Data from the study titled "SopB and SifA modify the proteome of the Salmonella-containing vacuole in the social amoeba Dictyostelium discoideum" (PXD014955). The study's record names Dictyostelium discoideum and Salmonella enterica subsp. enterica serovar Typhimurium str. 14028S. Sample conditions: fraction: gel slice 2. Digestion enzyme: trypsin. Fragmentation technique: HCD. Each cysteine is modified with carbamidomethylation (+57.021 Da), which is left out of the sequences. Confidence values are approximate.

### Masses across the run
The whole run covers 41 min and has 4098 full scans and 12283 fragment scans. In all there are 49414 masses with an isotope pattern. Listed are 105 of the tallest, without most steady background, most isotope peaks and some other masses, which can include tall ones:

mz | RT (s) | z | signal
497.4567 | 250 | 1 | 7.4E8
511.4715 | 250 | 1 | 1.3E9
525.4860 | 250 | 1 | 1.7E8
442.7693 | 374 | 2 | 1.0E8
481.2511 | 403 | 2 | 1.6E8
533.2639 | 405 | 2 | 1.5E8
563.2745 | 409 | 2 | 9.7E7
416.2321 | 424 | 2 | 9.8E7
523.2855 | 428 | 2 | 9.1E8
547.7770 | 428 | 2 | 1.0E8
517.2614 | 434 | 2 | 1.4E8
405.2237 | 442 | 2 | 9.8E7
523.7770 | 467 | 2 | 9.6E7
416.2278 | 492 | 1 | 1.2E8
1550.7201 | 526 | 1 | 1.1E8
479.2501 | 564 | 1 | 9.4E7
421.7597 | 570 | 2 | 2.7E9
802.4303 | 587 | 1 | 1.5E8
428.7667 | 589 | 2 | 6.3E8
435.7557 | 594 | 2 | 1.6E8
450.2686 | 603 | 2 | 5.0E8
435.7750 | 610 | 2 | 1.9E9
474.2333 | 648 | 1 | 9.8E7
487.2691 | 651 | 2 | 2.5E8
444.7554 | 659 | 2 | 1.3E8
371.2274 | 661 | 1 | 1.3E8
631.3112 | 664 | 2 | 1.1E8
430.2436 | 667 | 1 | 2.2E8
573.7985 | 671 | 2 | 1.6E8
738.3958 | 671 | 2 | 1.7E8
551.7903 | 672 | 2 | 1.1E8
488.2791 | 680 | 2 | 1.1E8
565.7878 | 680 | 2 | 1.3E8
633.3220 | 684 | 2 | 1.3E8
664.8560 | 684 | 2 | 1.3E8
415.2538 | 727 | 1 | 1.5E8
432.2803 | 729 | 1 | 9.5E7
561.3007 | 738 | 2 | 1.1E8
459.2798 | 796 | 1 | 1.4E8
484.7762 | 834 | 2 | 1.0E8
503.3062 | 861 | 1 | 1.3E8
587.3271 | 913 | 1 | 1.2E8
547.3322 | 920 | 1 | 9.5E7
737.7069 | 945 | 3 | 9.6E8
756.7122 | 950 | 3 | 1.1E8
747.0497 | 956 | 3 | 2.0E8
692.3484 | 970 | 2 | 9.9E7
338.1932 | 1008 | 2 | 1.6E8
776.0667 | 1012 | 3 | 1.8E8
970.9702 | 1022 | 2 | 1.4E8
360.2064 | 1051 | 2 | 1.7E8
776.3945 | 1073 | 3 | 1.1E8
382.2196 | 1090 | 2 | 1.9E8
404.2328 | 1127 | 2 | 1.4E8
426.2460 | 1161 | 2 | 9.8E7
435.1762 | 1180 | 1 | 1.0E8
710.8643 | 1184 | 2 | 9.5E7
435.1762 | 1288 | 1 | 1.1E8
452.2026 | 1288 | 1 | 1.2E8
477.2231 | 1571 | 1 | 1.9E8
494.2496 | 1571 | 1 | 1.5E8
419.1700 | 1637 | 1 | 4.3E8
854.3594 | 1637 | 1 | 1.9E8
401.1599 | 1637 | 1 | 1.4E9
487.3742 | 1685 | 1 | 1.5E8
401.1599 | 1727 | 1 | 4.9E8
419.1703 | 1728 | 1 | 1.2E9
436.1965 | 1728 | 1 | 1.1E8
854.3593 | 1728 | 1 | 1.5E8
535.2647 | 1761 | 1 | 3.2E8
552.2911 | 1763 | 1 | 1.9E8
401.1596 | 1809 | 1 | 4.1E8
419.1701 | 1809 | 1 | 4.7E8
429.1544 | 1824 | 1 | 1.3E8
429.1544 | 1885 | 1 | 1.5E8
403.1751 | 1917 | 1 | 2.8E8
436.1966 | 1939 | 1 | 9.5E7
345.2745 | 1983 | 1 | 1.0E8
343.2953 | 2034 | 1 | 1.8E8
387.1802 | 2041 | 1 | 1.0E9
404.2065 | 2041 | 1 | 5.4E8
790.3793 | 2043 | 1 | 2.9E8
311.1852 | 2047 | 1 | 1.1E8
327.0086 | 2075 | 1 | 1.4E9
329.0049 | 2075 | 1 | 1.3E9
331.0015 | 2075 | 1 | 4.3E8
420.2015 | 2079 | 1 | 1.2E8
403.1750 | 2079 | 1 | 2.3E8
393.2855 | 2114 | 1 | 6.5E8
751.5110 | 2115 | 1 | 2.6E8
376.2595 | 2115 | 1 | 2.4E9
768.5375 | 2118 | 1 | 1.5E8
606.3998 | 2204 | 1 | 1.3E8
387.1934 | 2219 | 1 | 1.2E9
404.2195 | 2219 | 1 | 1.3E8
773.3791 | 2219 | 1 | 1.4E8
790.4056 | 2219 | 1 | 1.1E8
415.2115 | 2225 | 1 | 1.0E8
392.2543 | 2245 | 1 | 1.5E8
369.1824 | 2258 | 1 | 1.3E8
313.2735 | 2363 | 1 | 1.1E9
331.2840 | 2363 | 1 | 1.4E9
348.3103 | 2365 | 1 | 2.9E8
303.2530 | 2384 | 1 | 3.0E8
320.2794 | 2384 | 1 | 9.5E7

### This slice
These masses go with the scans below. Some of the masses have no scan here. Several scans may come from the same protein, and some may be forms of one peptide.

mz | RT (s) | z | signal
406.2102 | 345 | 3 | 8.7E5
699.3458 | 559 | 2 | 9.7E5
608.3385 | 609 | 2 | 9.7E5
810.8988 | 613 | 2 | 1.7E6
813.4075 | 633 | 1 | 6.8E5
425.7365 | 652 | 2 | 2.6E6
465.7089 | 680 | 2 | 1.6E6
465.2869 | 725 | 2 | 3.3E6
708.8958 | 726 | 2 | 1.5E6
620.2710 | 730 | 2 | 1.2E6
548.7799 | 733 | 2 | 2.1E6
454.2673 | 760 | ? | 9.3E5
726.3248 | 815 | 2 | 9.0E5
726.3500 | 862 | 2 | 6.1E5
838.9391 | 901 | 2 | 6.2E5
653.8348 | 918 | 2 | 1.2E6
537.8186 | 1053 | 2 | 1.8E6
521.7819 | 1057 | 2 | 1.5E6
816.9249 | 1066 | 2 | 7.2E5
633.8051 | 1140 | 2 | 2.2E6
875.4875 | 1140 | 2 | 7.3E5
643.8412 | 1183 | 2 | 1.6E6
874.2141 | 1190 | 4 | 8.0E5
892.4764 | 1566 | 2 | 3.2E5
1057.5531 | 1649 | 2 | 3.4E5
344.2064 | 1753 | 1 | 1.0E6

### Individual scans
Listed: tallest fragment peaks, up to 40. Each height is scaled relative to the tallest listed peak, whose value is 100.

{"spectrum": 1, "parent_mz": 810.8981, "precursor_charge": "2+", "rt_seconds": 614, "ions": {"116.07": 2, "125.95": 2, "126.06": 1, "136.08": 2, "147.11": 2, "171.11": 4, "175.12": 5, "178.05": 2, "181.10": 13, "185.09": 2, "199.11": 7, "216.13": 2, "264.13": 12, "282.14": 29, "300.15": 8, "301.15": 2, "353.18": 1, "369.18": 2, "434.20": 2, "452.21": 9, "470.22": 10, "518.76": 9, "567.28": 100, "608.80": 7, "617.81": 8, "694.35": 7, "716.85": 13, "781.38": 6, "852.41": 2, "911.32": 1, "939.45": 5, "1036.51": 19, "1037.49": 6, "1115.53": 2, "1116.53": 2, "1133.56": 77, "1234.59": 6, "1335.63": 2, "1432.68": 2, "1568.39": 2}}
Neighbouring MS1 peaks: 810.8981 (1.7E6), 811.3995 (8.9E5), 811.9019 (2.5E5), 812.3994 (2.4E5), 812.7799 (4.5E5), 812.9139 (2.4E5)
Peak labels: {"175.12": "y1 +R", "694.35": "y6", "781.38": "y7 +S", "852.41": "y8 +A", "939.45": "y9 +S", "470.22": "y9(2+)", "1036.51": "y10 +P", "518.76": "y10(2+)", "1133.56": "y11 +P", "567.28": "y11(2+)", "1234.59": "y12 +T", "617.81": "y12(2+)", "1432.68": "y14 +PT", "716.85": "y14(2+)", "1115.53": "y11-18", "1116.53": "y11-17", "608.80": "y12-18(2+)", "369.18": "b4-18", "171.11": "internal TP-28", "181.10": "internal TP-18", "185.09": "internal PS", "199.11": "internal TP", "264.13": "internal PPS-18", "282.14": "internal PPS", "300.15": "internal TPT", "353.18": "internal PPSA"}
Likeliest peptide: STPTTPPSASPSTSFR
ID confidence: high
From: Alpha amylase domain-containing protein (gtr2, Q75JH8)

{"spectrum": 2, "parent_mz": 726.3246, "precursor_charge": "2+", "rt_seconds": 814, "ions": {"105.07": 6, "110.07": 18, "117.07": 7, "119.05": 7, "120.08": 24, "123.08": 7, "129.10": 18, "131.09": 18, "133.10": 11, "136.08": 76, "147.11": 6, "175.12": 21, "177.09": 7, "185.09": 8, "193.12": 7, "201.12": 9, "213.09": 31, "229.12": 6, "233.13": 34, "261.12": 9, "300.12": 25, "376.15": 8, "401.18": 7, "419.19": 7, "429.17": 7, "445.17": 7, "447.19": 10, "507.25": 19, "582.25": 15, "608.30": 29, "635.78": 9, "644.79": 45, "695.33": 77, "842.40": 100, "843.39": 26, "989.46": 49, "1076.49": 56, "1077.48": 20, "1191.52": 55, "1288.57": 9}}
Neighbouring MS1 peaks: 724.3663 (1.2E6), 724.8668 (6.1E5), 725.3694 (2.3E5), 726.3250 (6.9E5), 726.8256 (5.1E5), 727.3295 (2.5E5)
Peak labels: {"175.12": "y1 +R", "507.25": "y5", "608.30": "y6 +T", "695.33": "y7 +S", "842.40": "y8 +F", "989.46": "y9 +F", "1076.49": "y10 +S", "1191.52": "y11 +D", "1288.57": "y12 +P", "644.79": "y12(2+)", "261.12": "b2 +YP", "376.15": "b3 +D", "635.78": "y12-18(2+)", "445.17": "b4-18", "233.13": "a2", "185.09": "internal PD-28", "213.09": "internal PD", "300.12": "internal PDS", "447.19": "internal PDSF", "120.08": "immonium F", "136.08": "immonium Y"}
Likeliest peptide: YPDSFFSTSASSR
ID confidence: high
From: Alpha amylase domain-containing protein (gtr2, Q75JH8)

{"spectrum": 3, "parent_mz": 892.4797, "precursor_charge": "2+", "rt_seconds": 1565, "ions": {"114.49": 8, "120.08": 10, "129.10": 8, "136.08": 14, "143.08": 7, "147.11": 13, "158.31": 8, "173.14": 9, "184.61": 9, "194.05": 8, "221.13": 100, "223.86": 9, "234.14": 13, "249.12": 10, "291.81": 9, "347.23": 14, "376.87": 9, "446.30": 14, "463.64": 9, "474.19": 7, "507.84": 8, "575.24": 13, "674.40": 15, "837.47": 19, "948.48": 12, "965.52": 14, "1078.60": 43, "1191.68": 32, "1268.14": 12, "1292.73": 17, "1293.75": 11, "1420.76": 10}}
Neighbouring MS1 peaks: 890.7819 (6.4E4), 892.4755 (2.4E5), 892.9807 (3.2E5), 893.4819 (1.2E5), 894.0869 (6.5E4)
Peak labels: {"147.11": "y1 +K", "234.14": "y2 +S", "347.23": "y3 +L", "446.30": "y4 +V", "674.40": "y6 +LD", "837.47": "y7 +Y", "965.52": "y8 +Q", "1078.60": "y9 +L", "1191.68": "y10 +I", "1292.73": "y11 +T", "249.12": "b2 +TF", "129.10": "y1-18", "474.19": "b5-18", "575.24": "b6-18", "221.13": "a2", "120.08": "immonium F", "136.08": "immonium Y"}
Likeliest peptide: TFDGATILQYLDVLSK
ID confidence: high
From: Alpha amylase domain-containing protein (gtr2, Q75JH8)

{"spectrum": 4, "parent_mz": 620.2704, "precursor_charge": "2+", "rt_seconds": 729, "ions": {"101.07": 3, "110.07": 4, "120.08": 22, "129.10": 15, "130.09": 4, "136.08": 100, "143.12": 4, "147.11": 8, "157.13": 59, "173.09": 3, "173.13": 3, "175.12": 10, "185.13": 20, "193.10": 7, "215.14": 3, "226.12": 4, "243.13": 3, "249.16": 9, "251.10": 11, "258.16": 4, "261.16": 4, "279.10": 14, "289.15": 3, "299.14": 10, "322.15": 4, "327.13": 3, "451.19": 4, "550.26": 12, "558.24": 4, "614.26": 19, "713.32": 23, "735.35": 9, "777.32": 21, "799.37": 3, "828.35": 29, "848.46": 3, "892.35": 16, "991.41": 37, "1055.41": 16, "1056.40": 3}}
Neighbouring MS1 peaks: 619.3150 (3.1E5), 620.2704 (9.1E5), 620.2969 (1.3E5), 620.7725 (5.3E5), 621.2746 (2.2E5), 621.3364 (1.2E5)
Peak labels: {"175.12": "y1 +R", "322.15": "y2 +M(ox)", "451.19": "y3 +E", "614.26": "y4 +Y", "777.32": "y5 +Y", "892.35": "y6 +D", "1055.41": "y7 +Y", "185.13": "b2 +AL", "258.16": "y2-64", "550.26": "y4-64", "828.35": "y6-64", "991.41": "y7-64", "157.13": "a2", "251.10": "internal YD-28", "279.10": "internal YD", "299.14": "internal YY-28", "327.13": "internal YY", "136.08": "immonium Y"}
Likeliest peptide: ALYDYYEM(ox)R
ID confidence: high
From: Alpha amylase domain-containing protein (gtr2, Q75JH8)

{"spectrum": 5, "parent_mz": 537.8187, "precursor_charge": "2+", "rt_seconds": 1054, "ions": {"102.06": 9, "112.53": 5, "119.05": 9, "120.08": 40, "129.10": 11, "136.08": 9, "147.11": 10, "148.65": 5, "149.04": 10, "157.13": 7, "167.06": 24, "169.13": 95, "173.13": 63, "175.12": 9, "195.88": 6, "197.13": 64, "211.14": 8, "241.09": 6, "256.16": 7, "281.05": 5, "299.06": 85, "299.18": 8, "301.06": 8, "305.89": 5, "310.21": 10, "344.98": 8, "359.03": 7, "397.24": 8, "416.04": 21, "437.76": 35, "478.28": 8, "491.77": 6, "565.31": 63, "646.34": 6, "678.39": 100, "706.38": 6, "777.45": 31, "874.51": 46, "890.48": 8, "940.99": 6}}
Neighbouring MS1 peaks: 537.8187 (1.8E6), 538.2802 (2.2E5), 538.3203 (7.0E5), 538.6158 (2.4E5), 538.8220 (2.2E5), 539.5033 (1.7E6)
Peak labels: {"175.12": "y1 +R", "478.28": "y4 +FVG", "565.31": "y5 +S", "678.39": "y6 +L", "777.45": "y7 +V", "874.51": "y8 +P", "437.76": "y8(2+)", "397.24": "b4", "173.13": "a2", "169.13": "internal PV-28", "197.13": "internal PV", "211.14": "internal IP", "310.21": "internal IPV", "120.08": "immonium F"}
Likeliest peptide: SIPVLSFVGR
ID confidence: high
From: Alpha amylase domain-containing protein (gtr2, Q75JH8)

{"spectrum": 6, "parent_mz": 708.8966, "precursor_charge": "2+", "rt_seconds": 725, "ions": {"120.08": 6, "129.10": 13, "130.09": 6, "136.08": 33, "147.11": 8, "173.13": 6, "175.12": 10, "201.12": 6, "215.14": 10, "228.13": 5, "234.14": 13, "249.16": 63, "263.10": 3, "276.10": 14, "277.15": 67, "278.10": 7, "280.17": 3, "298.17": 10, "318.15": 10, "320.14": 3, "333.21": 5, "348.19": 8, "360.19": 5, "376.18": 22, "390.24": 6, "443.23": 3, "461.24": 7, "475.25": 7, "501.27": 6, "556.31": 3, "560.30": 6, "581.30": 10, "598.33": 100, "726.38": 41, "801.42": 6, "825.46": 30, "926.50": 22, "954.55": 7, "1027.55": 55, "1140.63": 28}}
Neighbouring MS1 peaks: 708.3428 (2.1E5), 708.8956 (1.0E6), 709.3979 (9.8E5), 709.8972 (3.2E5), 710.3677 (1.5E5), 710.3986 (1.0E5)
Peak labels: {"175.12": "y1 +R", "501.27": "y4 +PTQ", "598.33": "y5 +P", "726.38": "y6 +Q", "825.46": "y7 +V", "926.50": "y8 +T", "1027.55": "y9 +T", "1140.63": "y10 +I", "277.15": "b2 +IY", "390.24": "b3 +I", "581.30": "y5-17", "249.16": "a2", "173.13": "internal TV-28", "201.12": "internal TV", "215.14": "internal IT", "228.13": "internal VQ", "136.08": "immonium Y"}
Likeliest peptide: IYITTVQPPTQR
ID confidence: high
From: Alpha amylase domain-containing protein (gtr2, Q75JH8)

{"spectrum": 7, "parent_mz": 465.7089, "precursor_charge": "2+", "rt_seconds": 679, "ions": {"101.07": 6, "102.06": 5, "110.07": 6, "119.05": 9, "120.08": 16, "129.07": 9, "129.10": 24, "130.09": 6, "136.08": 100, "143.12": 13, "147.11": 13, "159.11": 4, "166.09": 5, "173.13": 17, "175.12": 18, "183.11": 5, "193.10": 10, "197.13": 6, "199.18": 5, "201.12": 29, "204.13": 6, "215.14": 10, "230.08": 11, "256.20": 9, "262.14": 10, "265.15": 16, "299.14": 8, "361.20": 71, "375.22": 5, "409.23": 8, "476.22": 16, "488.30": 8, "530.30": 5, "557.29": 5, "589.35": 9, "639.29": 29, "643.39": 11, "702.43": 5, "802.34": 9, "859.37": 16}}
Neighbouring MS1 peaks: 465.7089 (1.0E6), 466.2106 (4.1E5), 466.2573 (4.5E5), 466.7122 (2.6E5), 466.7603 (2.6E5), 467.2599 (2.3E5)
Peak labels: {"175.12": "y1 +R", "361.20": "y2 +W", "476.22": "y3 +D", "639.29": "y4 +Y", "802.34": "y5 +Y", "859.37": "y6 +G", "129.07": "b2 +AG", "101.07": "a2", "136.08": "immonium Y"}
Likeliest peptide: AGYYDWR
ID confidence: high
From: Alpha amylase domain-containing protein (gtr2, Q75JH8)

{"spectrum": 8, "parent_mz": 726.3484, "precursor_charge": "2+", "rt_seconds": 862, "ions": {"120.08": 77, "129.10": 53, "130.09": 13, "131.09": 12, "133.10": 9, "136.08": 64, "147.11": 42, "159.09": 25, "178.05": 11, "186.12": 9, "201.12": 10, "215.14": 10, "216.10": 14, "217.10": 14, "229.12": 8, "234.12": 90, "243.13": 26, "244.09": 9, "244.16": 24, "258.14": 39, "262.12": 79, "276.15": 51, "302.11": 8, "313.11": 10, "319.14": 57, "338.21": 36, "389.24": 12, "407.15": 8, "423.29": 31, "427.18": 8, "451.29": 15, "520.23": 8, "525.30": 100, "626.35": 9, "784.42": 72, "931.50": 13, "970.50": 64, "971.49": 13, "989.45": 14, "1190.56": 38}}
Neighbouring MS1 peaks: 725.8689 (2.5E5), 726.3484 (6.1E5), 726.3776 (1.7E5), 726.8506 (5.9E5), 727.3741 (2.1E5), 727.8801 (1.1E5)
Peak labels: {"147.11": "y1 +K", "244.16": "y2 +P", "525.30": "y5 +PPS", "626.35": "y6 +T", "784.42": "y8 +GT", "970.50": "y9 +W", "262.12": "b2 +NF", "319.14": "b3 +G", "129.10": "y1-18", "130.09": "y1-17", "302.11": "b3-17", "234.12": "a2", "120.08": "immonium F", "136.08": "immonium Y", "159.09": "immonium W"}
Likeliest peptide: NFGYWGTTPPSPK
ID confidence: high
From: Alpha amylase domain-containing protein (gtr2, Q75JH8)

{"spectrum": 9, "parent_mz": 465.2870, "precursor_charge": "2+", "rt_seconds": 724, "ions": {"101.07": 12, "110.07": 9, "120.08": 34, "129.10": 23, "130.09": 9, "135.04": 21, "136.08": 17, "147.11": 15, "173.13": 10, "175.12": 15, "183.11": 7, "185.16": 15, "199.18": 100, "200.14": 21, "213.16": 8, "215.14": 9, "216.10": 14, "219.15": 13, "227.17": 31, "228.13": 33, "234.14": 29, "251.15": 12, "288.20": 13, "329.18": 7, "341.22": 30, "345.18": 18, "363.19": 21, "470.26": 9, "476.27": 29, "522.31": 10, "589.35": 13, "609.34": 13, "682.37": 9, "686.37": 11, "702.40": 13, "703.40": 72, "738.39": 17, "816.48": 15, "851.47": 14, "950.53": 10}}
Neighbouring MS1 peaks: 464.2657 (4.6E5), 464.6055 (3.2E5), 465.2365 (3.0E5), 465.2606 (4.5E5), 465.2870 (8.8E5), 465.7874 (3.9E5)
Peak labels: {"147.11": "y1 +K", "234.14": "y2 +S", "363.19": "y3 +E", "476.27": "y4 +I", "589.35": "y5 +I", "703.40": "y6 +N", "816.48": "y7 +L", "227.17": "b2 +LL", "341.22": "b3 +N", "129.10": "y1-18", "130.09": "y1-17", "345.18": "y3-18", "686.37": "y6-17", "199.18": "a2", "200.14": "internal LN-28", "228.13": "internal LN", "470.26": "internal NIIE"}
Likeliest peptide: LLNIIESK
ID confidence: high
From: Alpha amylase domain-containing protein (gtr2, Q75JH8)

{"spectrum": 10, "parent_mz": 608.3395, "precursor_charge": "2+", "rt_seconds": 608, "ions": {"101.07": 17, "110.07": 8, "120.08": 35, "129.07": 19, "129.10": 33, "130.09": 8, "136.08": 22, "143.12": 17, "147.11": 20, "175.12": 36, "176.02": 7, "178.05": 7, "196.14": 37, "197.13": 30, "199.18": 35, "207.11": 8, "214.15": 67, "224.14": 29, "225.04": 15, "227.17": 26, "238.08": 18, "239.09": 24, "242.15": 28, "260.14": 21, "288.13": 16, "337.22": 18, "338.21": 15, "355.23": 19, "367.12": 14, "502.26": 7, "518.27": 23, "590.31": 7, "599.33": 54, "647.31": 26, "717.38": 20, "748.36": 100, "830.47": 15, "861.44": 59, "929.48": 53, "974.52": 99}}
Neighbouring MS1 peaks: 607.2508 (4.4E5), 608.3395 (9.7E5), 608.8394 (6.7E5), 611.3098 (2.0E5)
Peak labels: {"175.12": "y1 +R", "518.27": "y5", "647.31": "y6 +E", "748.36": "y7 +T", "861.44": "y8 +L", "974.52": "y9 +L", "242.15": "b2 +QI", "355.23": "b3 +L", "224.14": "b2-18", "337.22": "b3-18", "338.21": "b3-17", "101.07": "a1", "214.15": "a2", "599.33": "precursor-18(2+)", "129.07": "internal AG", "199.18": "internal IL-28", "227.17": "internal IL"}
Likeliest peptide: QILLTEQSAGR
ID confidence: high
From: Alpha amylase domain-containing protein (gtr2, Q75JH8)

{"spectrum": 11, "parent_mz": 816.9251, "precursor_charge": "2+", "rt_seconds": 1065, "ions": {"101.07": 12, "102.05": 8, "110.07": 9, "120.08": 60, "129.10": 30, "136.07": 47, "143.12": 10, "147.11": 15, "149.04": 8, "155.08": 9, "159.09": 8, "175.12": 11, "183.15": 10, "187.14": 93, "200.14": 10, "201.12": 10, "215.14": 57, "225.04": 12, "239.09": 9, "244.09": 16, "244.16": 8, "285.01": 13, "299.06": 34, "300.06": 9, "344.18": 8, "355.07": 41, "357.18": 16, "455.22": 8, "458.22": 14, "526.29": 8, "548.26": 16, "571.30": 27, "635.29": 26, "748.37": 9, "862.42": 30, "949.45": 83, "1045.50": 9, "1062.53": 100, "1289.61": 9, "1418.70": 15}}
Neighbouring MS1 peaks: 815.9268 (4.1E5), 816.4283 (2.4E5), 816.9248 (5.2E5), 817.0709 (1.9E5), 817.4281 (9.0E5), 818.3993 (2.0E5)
Peak labels: {"147.11": "y1 +K", "548.26": "y5", "635.29": "y6 +S", "748.37": "y7 +L", "862.42": "y8 +N", "949.45": "y9 +S", "1062.53": "y10 +L", "1418.70": "y13 +ENI", "215.14": "b2 +TL", "344.18": "b3 +E", "458.22": "b4 +N", "571.30": "b5 +I", "129.10": "y1-18", "1045.50": "y10-17", "187.14": "a2", "201.12": "internal LS", "244.09": "internal EN", "357.18": "internal LEN", "102.05": "immonium E"}
Likeliest peptide: TLENILSNLSGNTEK
ID confidence: high
From: Alpha amylase domain-containing protein (gtr2, Q75JH8)

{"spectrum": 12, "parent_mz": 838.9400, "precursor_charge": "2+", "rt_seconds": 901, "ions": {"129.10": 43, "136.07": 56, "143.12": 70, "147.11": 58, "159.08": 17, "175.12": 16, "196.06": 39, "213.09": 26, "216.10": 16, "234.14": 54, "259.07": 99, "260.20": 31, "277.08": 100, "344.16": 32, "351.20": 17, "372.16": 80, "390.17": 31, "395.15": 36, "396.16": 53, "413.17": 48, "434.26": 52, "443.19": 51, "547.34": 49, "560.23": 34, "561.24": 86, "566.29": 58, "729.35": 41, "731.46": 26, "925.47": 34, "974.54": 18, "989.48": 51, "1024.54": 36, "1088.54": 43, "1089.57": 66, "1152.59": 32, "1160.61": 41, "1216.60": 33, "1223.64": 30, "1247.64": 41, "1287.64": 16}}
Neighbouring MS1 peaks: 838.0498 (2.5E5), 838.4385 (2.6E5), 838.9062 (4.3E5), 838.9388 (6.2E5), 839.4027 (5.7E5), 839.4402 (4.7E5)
Peak labels: {"147.11": "y1 +K", "234.14": "y2 +S", "434.26": "y4 +SI", "547.34": "y5 +L", "731.46": "y7 +AI", "974.54": "y9 +QD", "1089.57": "y10 +D", "1160.61": "y11 +A", "1247.64": "y12 +S", "129.10": "y1-18", "143.12": "a2"}
Likeliest peptide: GLTGTSADQDAILSISK
ID confidence: high
From: Alpha amylase domain-containing protein (gtr2, Q75JH8)

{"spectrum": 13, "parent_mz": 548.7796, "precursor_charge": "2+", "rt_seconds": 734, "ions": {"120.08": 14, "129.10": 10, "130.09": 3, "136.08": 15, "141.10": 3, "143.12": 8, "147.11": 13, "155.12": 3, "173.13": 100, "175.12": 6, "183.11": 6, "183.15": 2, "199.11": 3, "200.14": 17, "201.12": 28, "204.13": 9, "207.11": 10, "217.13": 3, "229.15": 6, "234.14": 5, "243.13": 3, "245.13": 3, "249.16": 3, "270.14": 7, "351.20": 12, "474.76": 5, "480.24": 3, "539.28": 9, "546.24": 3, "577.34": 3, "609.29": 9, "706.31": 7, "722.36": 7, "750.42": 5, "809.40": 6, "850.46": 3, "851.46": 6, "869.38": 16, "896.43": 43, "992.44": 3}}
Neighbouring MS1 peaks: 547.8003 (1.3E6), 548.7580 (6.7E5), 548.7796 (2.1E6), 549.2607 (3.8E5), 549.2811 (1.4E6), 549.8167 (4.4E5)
Peak labels: {"147.11": "y1 +K", "204.13": "y2 +G", "351.20": "y3 +F", "480.24": "y4 +E", "609.29": "y5 +E", "722.36": "y6 +I", "809.40": "y7 +S", "896.43": "y8 +S", "201.12": "b2 +SL", "129.10": "y1-18", "130.09": "y1-17", "183.11": "b2-18", "270.14": "b3-18", "173.13": "a2", "243.13": "internal IE", "120.08": "immonium F"}
Likeliest peptide: SLSSIEEFGK
ID confidence: high
From: Alpha amylase domain-containing protein (gtr2, Q75JH8)

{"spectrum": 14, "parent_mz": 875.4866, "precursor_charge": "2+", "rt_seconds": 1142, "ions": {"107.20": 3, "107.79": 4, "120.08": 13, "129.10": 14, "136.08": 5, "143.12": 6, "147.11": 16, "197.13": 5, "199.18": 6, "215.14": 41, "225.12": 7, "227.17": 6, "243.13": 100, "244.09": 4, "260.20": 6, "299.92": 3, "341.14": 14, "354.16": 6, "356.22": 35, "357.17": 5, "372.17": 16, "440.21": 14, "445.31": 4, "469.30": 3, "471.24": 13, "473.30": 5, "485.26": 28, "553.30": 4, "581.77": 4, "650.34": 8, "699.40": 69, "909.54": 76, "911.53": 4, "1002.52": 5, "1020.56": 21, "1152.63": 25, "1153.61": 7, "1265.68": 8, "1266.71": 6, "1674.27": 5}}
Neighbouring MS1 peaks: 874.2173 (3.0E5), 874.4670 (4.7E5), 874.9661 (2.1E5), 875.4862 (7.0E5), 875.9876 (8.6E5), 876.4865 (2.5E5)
Peak labels: {"147.11": "y1 +K", "260.20": "y2 +L", "473.30": "y4 +NV", "699.40": "y6 +PE", "909.54": "y8 +PL", "1152.63": "y10 +DQ", "243.13": "b2 +IE", "356.22": "b3 +L", "485.26": "b4 +E", "129.10": "y1-18", "225.12": "b2-18", "215.14": "a2", "244.09": "internal DQ", "341.14": "internal DQP", "354.16": "internal ELE-18", "357.17": "internal LDQ", "372.17": "internal ELE", "440.21": "internal PENV", "471.24": "internal LELD"}
Likeliest peptide: IELELDQPLPENVLK
ID confidence: high
From: Alpha amylase domain-containing protein (gtr2, Q75JH8)

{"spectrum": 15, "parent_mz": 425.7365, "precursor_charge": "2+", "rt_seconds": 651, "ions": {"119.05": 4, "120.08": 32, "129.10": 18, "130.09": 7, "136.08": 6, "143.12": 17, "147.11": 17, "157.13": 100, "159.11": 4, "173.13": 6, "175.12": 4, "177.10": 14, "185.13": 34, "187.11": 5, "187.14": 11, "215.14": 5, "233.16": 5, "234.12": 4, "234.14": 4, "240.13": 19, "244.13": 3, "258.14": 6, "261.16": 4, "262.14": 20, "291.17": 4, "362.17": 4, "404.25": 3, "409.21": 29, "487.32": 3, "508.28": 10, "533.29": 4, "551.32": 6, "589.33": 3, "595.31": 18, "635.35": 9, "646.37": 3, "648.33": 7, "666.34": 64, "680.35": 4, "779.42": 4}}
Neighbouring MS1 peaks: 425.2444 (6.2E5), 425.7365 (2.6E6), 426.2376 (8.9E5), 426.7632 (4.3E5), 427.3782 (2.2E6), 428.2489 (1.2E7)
Peak labels: {"147.11": "y1 +K", "262.14": "y2 +D", "409.21": "y3 +F", "508.28": "y4 +V", "595.31": "y5 +S", "666.34": "y6 +A", "779.42": "y7 +L", "185.13": "b2 +AL", "589.33": "b6", "129.10": "y1-18", "130.09": "y1-17", "244.13": "y2-18", "648.33": "y6-18", "157.13": "a2", "159.11": "internal SV-28", "187.11": "internal SV", "240.13": "internal ASV-18", "258.14": "internal ASV", "362.17": "internal VFD", "120.08": "immonium F"}
Likeliest peptide: ALASVFDK
ID confidence: high
From: Alpha amylase domain-containing protein (gtr2, Q75JH8)

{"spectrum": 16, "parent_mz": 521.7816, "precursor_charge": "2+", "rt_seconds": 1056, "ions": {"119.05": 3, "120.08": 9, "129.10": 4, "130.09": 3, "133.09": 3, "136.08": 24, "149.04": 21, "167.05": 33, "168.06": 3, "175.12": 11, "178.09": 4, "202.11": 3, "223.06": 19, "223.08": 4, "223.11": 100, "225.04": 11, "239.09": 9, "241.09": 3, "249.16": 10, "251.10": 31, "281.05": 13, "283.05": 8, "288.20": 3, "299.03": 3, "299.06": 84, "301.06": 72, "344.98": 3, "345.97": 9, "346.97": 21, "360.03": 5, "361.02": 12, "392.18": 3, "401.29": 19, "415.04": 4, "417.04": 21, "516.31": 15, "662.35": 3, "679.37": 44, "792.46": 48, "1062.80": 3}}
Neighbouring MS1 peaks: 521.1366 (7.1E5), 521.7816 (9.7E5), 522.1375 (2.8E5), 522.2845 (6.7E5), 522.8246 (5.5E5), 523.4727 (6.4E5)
Peak labels: {"175.12": "y1 +R", "288.20": "y2 +L", "401.29": "y3 +L", "516.31": "y4 +D", "679.37": "y5 +Y", "792.46": "y6 +L", "251.10": "b2 +SY", "662.35": "y5-17", "223.11": "a2", "136.08": "immonium Y"}
Likeliest peptide: SYLYDLLR
ID confidence: high
From: Alpha amylase domain-containing protein (gtr2, Q75JH8)

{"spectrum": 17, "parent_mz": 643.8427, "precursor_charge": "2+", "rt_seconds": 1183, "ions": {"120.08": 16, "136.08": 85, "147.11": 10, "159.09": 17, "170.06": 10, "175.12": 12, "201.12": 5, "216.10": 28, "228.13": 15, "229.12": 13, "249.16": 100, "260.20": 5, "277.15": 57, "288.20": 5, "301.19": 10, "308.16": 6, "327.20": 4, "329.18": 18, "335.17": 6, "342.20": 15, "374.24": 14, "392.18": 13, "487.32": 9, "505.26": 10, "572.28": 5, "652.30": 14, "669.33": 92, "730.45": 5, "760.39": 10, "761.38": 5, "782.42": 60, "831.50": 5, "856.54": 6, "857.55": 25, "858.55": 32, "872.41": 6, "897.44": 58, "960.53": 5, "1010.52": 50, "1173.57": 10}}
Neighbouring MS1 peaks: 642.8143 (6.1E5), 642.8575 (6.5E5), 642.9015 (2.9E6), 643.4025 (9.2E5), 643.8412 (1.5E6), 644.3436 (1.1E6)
Peak labels: {"175.12": "y1 +R", "572.28": "y4 +SFY", "669.33": "y5 +P", "335.17": "y5(2+)", "782.42": "y6 +L", "897.44": "y7 +D", "1010.52": "y8 +I", "277.15": "b2 +LY", "505.26": "b4 +ID", "652.30": "y5-17", "249.16": "a2", "201.12": "internal ID-28", "229.12": "internal ID", "342.20": "internal IDL", "392.18": "internal YID", "120.08": "immonium F", "136.08": "immonium Y"}
Likeliest peptide: LYIDLPSFYR
ID confidence: high
From: Alpha amylase domain-containing protein (gtr2, Q75JH8)

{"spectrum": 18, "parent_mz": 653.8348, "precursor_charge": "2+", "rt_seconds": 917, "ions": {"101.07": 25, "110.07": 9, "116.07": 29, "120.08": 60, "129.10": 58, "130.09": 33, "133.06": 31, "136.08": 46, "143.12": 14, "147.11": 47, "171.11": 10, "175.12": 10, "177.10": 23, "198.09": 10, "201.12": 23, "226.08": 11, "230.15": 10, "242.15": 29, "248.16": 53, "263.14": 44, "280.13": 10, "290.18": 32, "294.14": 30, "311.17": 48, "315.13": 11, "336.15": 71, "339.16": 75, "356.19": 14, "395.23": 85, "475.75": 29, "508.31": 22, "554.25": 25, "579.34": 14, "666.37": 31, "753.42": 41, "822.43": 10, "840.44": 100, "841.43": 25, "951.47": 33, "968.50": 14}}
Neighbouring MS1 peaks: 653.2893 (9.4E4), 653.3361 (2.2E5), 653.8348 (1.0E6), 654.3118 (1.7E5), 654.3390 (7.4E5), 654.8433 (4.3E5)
Peak labels: {"147.11": "y1 +K", "248.16": "y2 +T", "395.23": "y3 +F", "508.31": "y4 +I", "579.34": "y5 +A", "666.37": "y6 +S", "753.42": "y7 +S", "840.44": "y8 +S", "968.50": "y9 +Q", "226.08": "b2 +(pyro)-QN", "339.16": "b3 +L", "554.25": "b5 +QS", "129.10": "y1-18", "130.09": "y1-17", "230.15": "y2-18", "822.43": "y8-18", "951.47": "y9-17", "475.75": "y9-18(2+)", "198.09": "a2", "311.17": "a3", "242.15": "internal LQ", "356.19": "internal NLQ", "101.07": "immonium Q", "120.08": "immonium F"}
Likeliest peptide: (pyro)-QNLQSSSAIFTK
ID confidence: high
From: Alpha amylase domain-containing protein (gtr2, Q75JH8)

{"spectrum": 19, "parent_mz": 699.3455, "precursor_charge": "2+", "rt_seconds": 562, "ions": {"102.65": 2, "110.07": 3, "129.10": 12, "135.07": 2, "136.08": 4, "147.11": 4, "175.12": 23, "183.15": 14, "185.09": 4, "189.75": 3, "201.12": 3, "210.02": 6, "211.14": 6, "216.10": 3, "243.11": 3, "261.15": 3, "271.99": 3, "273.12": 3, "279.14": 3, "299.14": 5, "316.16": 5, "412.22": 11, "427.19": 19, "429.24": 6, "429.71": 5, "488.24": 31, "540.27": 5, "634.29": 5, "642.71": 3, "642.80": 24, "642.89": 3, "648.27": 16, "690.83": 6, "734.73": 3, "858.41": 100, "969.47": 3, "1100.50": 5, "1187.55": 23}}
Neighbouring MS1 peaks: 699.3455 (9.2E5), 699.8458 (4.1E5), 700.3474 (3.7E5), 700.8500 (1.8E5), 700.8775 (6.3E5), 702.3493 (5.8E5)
Peak labels: {"175.12": "y1 +R", "488.24": "y4 +PTD", "648.27": "y5 +C", "858.41": "y7 +PL", "429.71": "y7(2+)", "1100.50": "y9 +NQ", "1187.55": "y10 +S", "642.80": "y11(2+) +P", "211.14": "b2 +LP", "412.22": "b4 +SN", "540.27": "b5 +Q", "634.29": "y11-17(2+)", "183.15": "a2", "690.83": "precursor-17(2+)", "185.09": "internal PS", "243.11": "internal NQ", "299.14": "internal PSN", "427.19": "internal PSNQ"}
Likeliest peptide: LPSNQPLCPTDR
ID confidence: high
From: Alpha amylase domain-containing protein (gtr2, Q75JH8)

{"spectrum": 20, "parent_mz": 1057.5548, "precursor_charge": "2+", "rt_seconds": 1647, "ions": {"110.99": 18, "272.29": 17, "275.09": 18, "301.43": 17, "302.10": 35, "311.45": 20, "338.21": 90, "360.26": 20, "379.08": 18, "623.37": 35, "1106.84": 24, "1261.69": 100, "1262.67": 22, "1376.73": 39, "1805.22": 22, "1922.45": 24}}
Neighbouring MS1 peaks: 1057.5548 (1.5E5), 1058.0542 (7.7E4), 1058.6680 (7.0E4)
Peak labels: {"623.37": "y5", "1261.69": "y11", "1376.73": "y12 +D", "338.21": "b3 +(pyro)-QLL", "302.10": "internal ADD"}
Likeliest peptide: (pyro)-QLLADDVDPSNNLIYSLIK
ID confidence: low
From: Alpha amylase domain-containing protein (gtr2, Q75JH8), if the peptide is right

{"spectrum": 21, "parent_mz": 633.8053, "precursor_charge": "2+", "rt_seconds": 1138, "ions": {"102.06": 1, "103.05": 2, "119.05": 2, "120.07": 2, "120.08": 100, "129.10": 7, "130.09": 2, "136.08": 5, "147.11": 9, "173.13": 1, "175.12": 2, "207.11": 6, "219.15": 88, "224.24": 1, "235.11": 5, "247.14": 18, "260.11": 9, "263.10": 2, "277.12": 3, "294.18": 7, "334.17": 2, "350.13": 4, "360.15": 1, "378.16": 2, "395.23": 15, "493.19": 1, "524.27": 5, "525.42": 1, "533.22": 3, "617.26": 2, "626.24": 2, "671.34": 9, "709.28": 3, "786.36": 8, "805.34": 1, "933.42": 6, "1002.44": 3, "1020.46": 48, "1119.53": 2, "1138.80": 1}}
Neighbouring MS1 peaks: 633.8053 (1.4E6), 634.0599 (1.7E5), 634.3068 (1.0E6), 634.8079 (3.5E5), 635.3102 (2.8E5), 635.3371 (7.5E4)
Peak labels: {"147.11": "y1 +K", "294.18": "y2 +F", "395.23": "y3 +T", "524.27": "y4 +E", "671.34": "y5 +F", "786.36": "y6 +D", "933.42": "y7 +F", "1020.46": "y8 +S", "1119.53": "y9 +V", "247.14": "b2 +FV", "334.17": "b3 +S", "129.10": "y1-18", "130.09": "y1-17", "1002.44": "y8-18", "219.15": "a2", "207.11": "internal SF-28", "235.11": "internal SF", "263.10": "internal FD", "277.12": "internal FE", "350.13": "internal SFD", "360.15": "internal FET-18", "378.16": "internal FET", "102.06": "immonium E", "120.08": "immonium F"}
Likeliest peptide: FVSFDFETFK
ID confidence: high
From: Alpha amylase domain-containing protein (gtr2, Q75JH8)

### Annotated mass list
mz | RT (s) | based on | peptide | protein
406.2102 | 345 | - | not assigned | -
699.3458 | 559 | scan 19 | LPSNQPLCPTDR | gtr2
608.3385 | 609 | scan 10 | QILLTEQSAGR | gtr2
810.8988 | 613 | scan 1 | STPTTPPSASPSTSFR | gtr2
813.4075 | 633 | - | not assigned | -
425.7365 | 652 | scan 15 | ALASVFDK | gtr2
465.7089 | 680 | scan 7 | AGYYDWR | gtr2
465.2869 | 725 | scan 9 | LLNIIESK | gtr2
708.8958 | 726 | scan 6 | IYITTVQPPTQR | gtr2
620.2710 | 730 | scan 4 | ALYDYYEM(ox)R | gtr2
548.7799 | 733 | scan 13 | SLSSIEEFGK | gtr2
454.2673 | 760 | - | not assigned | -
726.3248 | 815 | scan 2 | YPDSFFSTSASSR | gtr2
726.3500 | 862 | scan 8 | NFGYWGTTPPSPK | gtr2
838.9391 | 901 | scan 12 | GLTGTSADQDAILSISK | gtr2
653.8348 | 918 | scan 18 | (pyro)-QNLQSSSAIFTK | gtr2
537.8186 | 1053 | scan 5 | SIPVLSFVGR | gtr2
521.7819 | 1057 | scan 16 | SYLYDLLR | gtr2
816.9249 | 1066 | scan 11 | TLENILSNLSGNTEK | gtr2
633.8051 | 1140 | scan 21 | FVSFDFETFK | gtr2
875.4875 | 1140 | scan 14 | IELELDQPLPENVLK | gtr2
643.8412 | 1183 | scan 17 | LYIDLPSFYR | gtr2
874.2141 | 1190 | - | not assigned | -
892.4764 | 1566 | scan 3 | TFDGATILQYLDVLSK | gtr2
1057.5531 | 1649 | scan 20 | (pyro)-QLLADDVDPSNNLIYSLIK (uncertain) | gtr2, if the peptide is right
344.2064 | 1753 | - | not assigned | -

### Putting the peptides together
- Scans 1, 2, 3, 4, 5, 6, 7, 8, 9, 10, 11, 12, 13, 14, 15, 16, 17, 18, 19 and 21: 20 peptides of Alpha amylase domain-containing protein (gtr2, Q75JH8). These scans cover residues 373-405, 646-658, 950-960, 977-984, 1159-1173, 1175-1186, 1206-1217, 1227-1243, 1253-1262, 1365-1376, 1529-1541, 1595-1602, 1621-1629, 1871-1895, 1911-1926, 2174-2181 and 2236-2245 of its 2473 residues. Scan 20 may belong here too.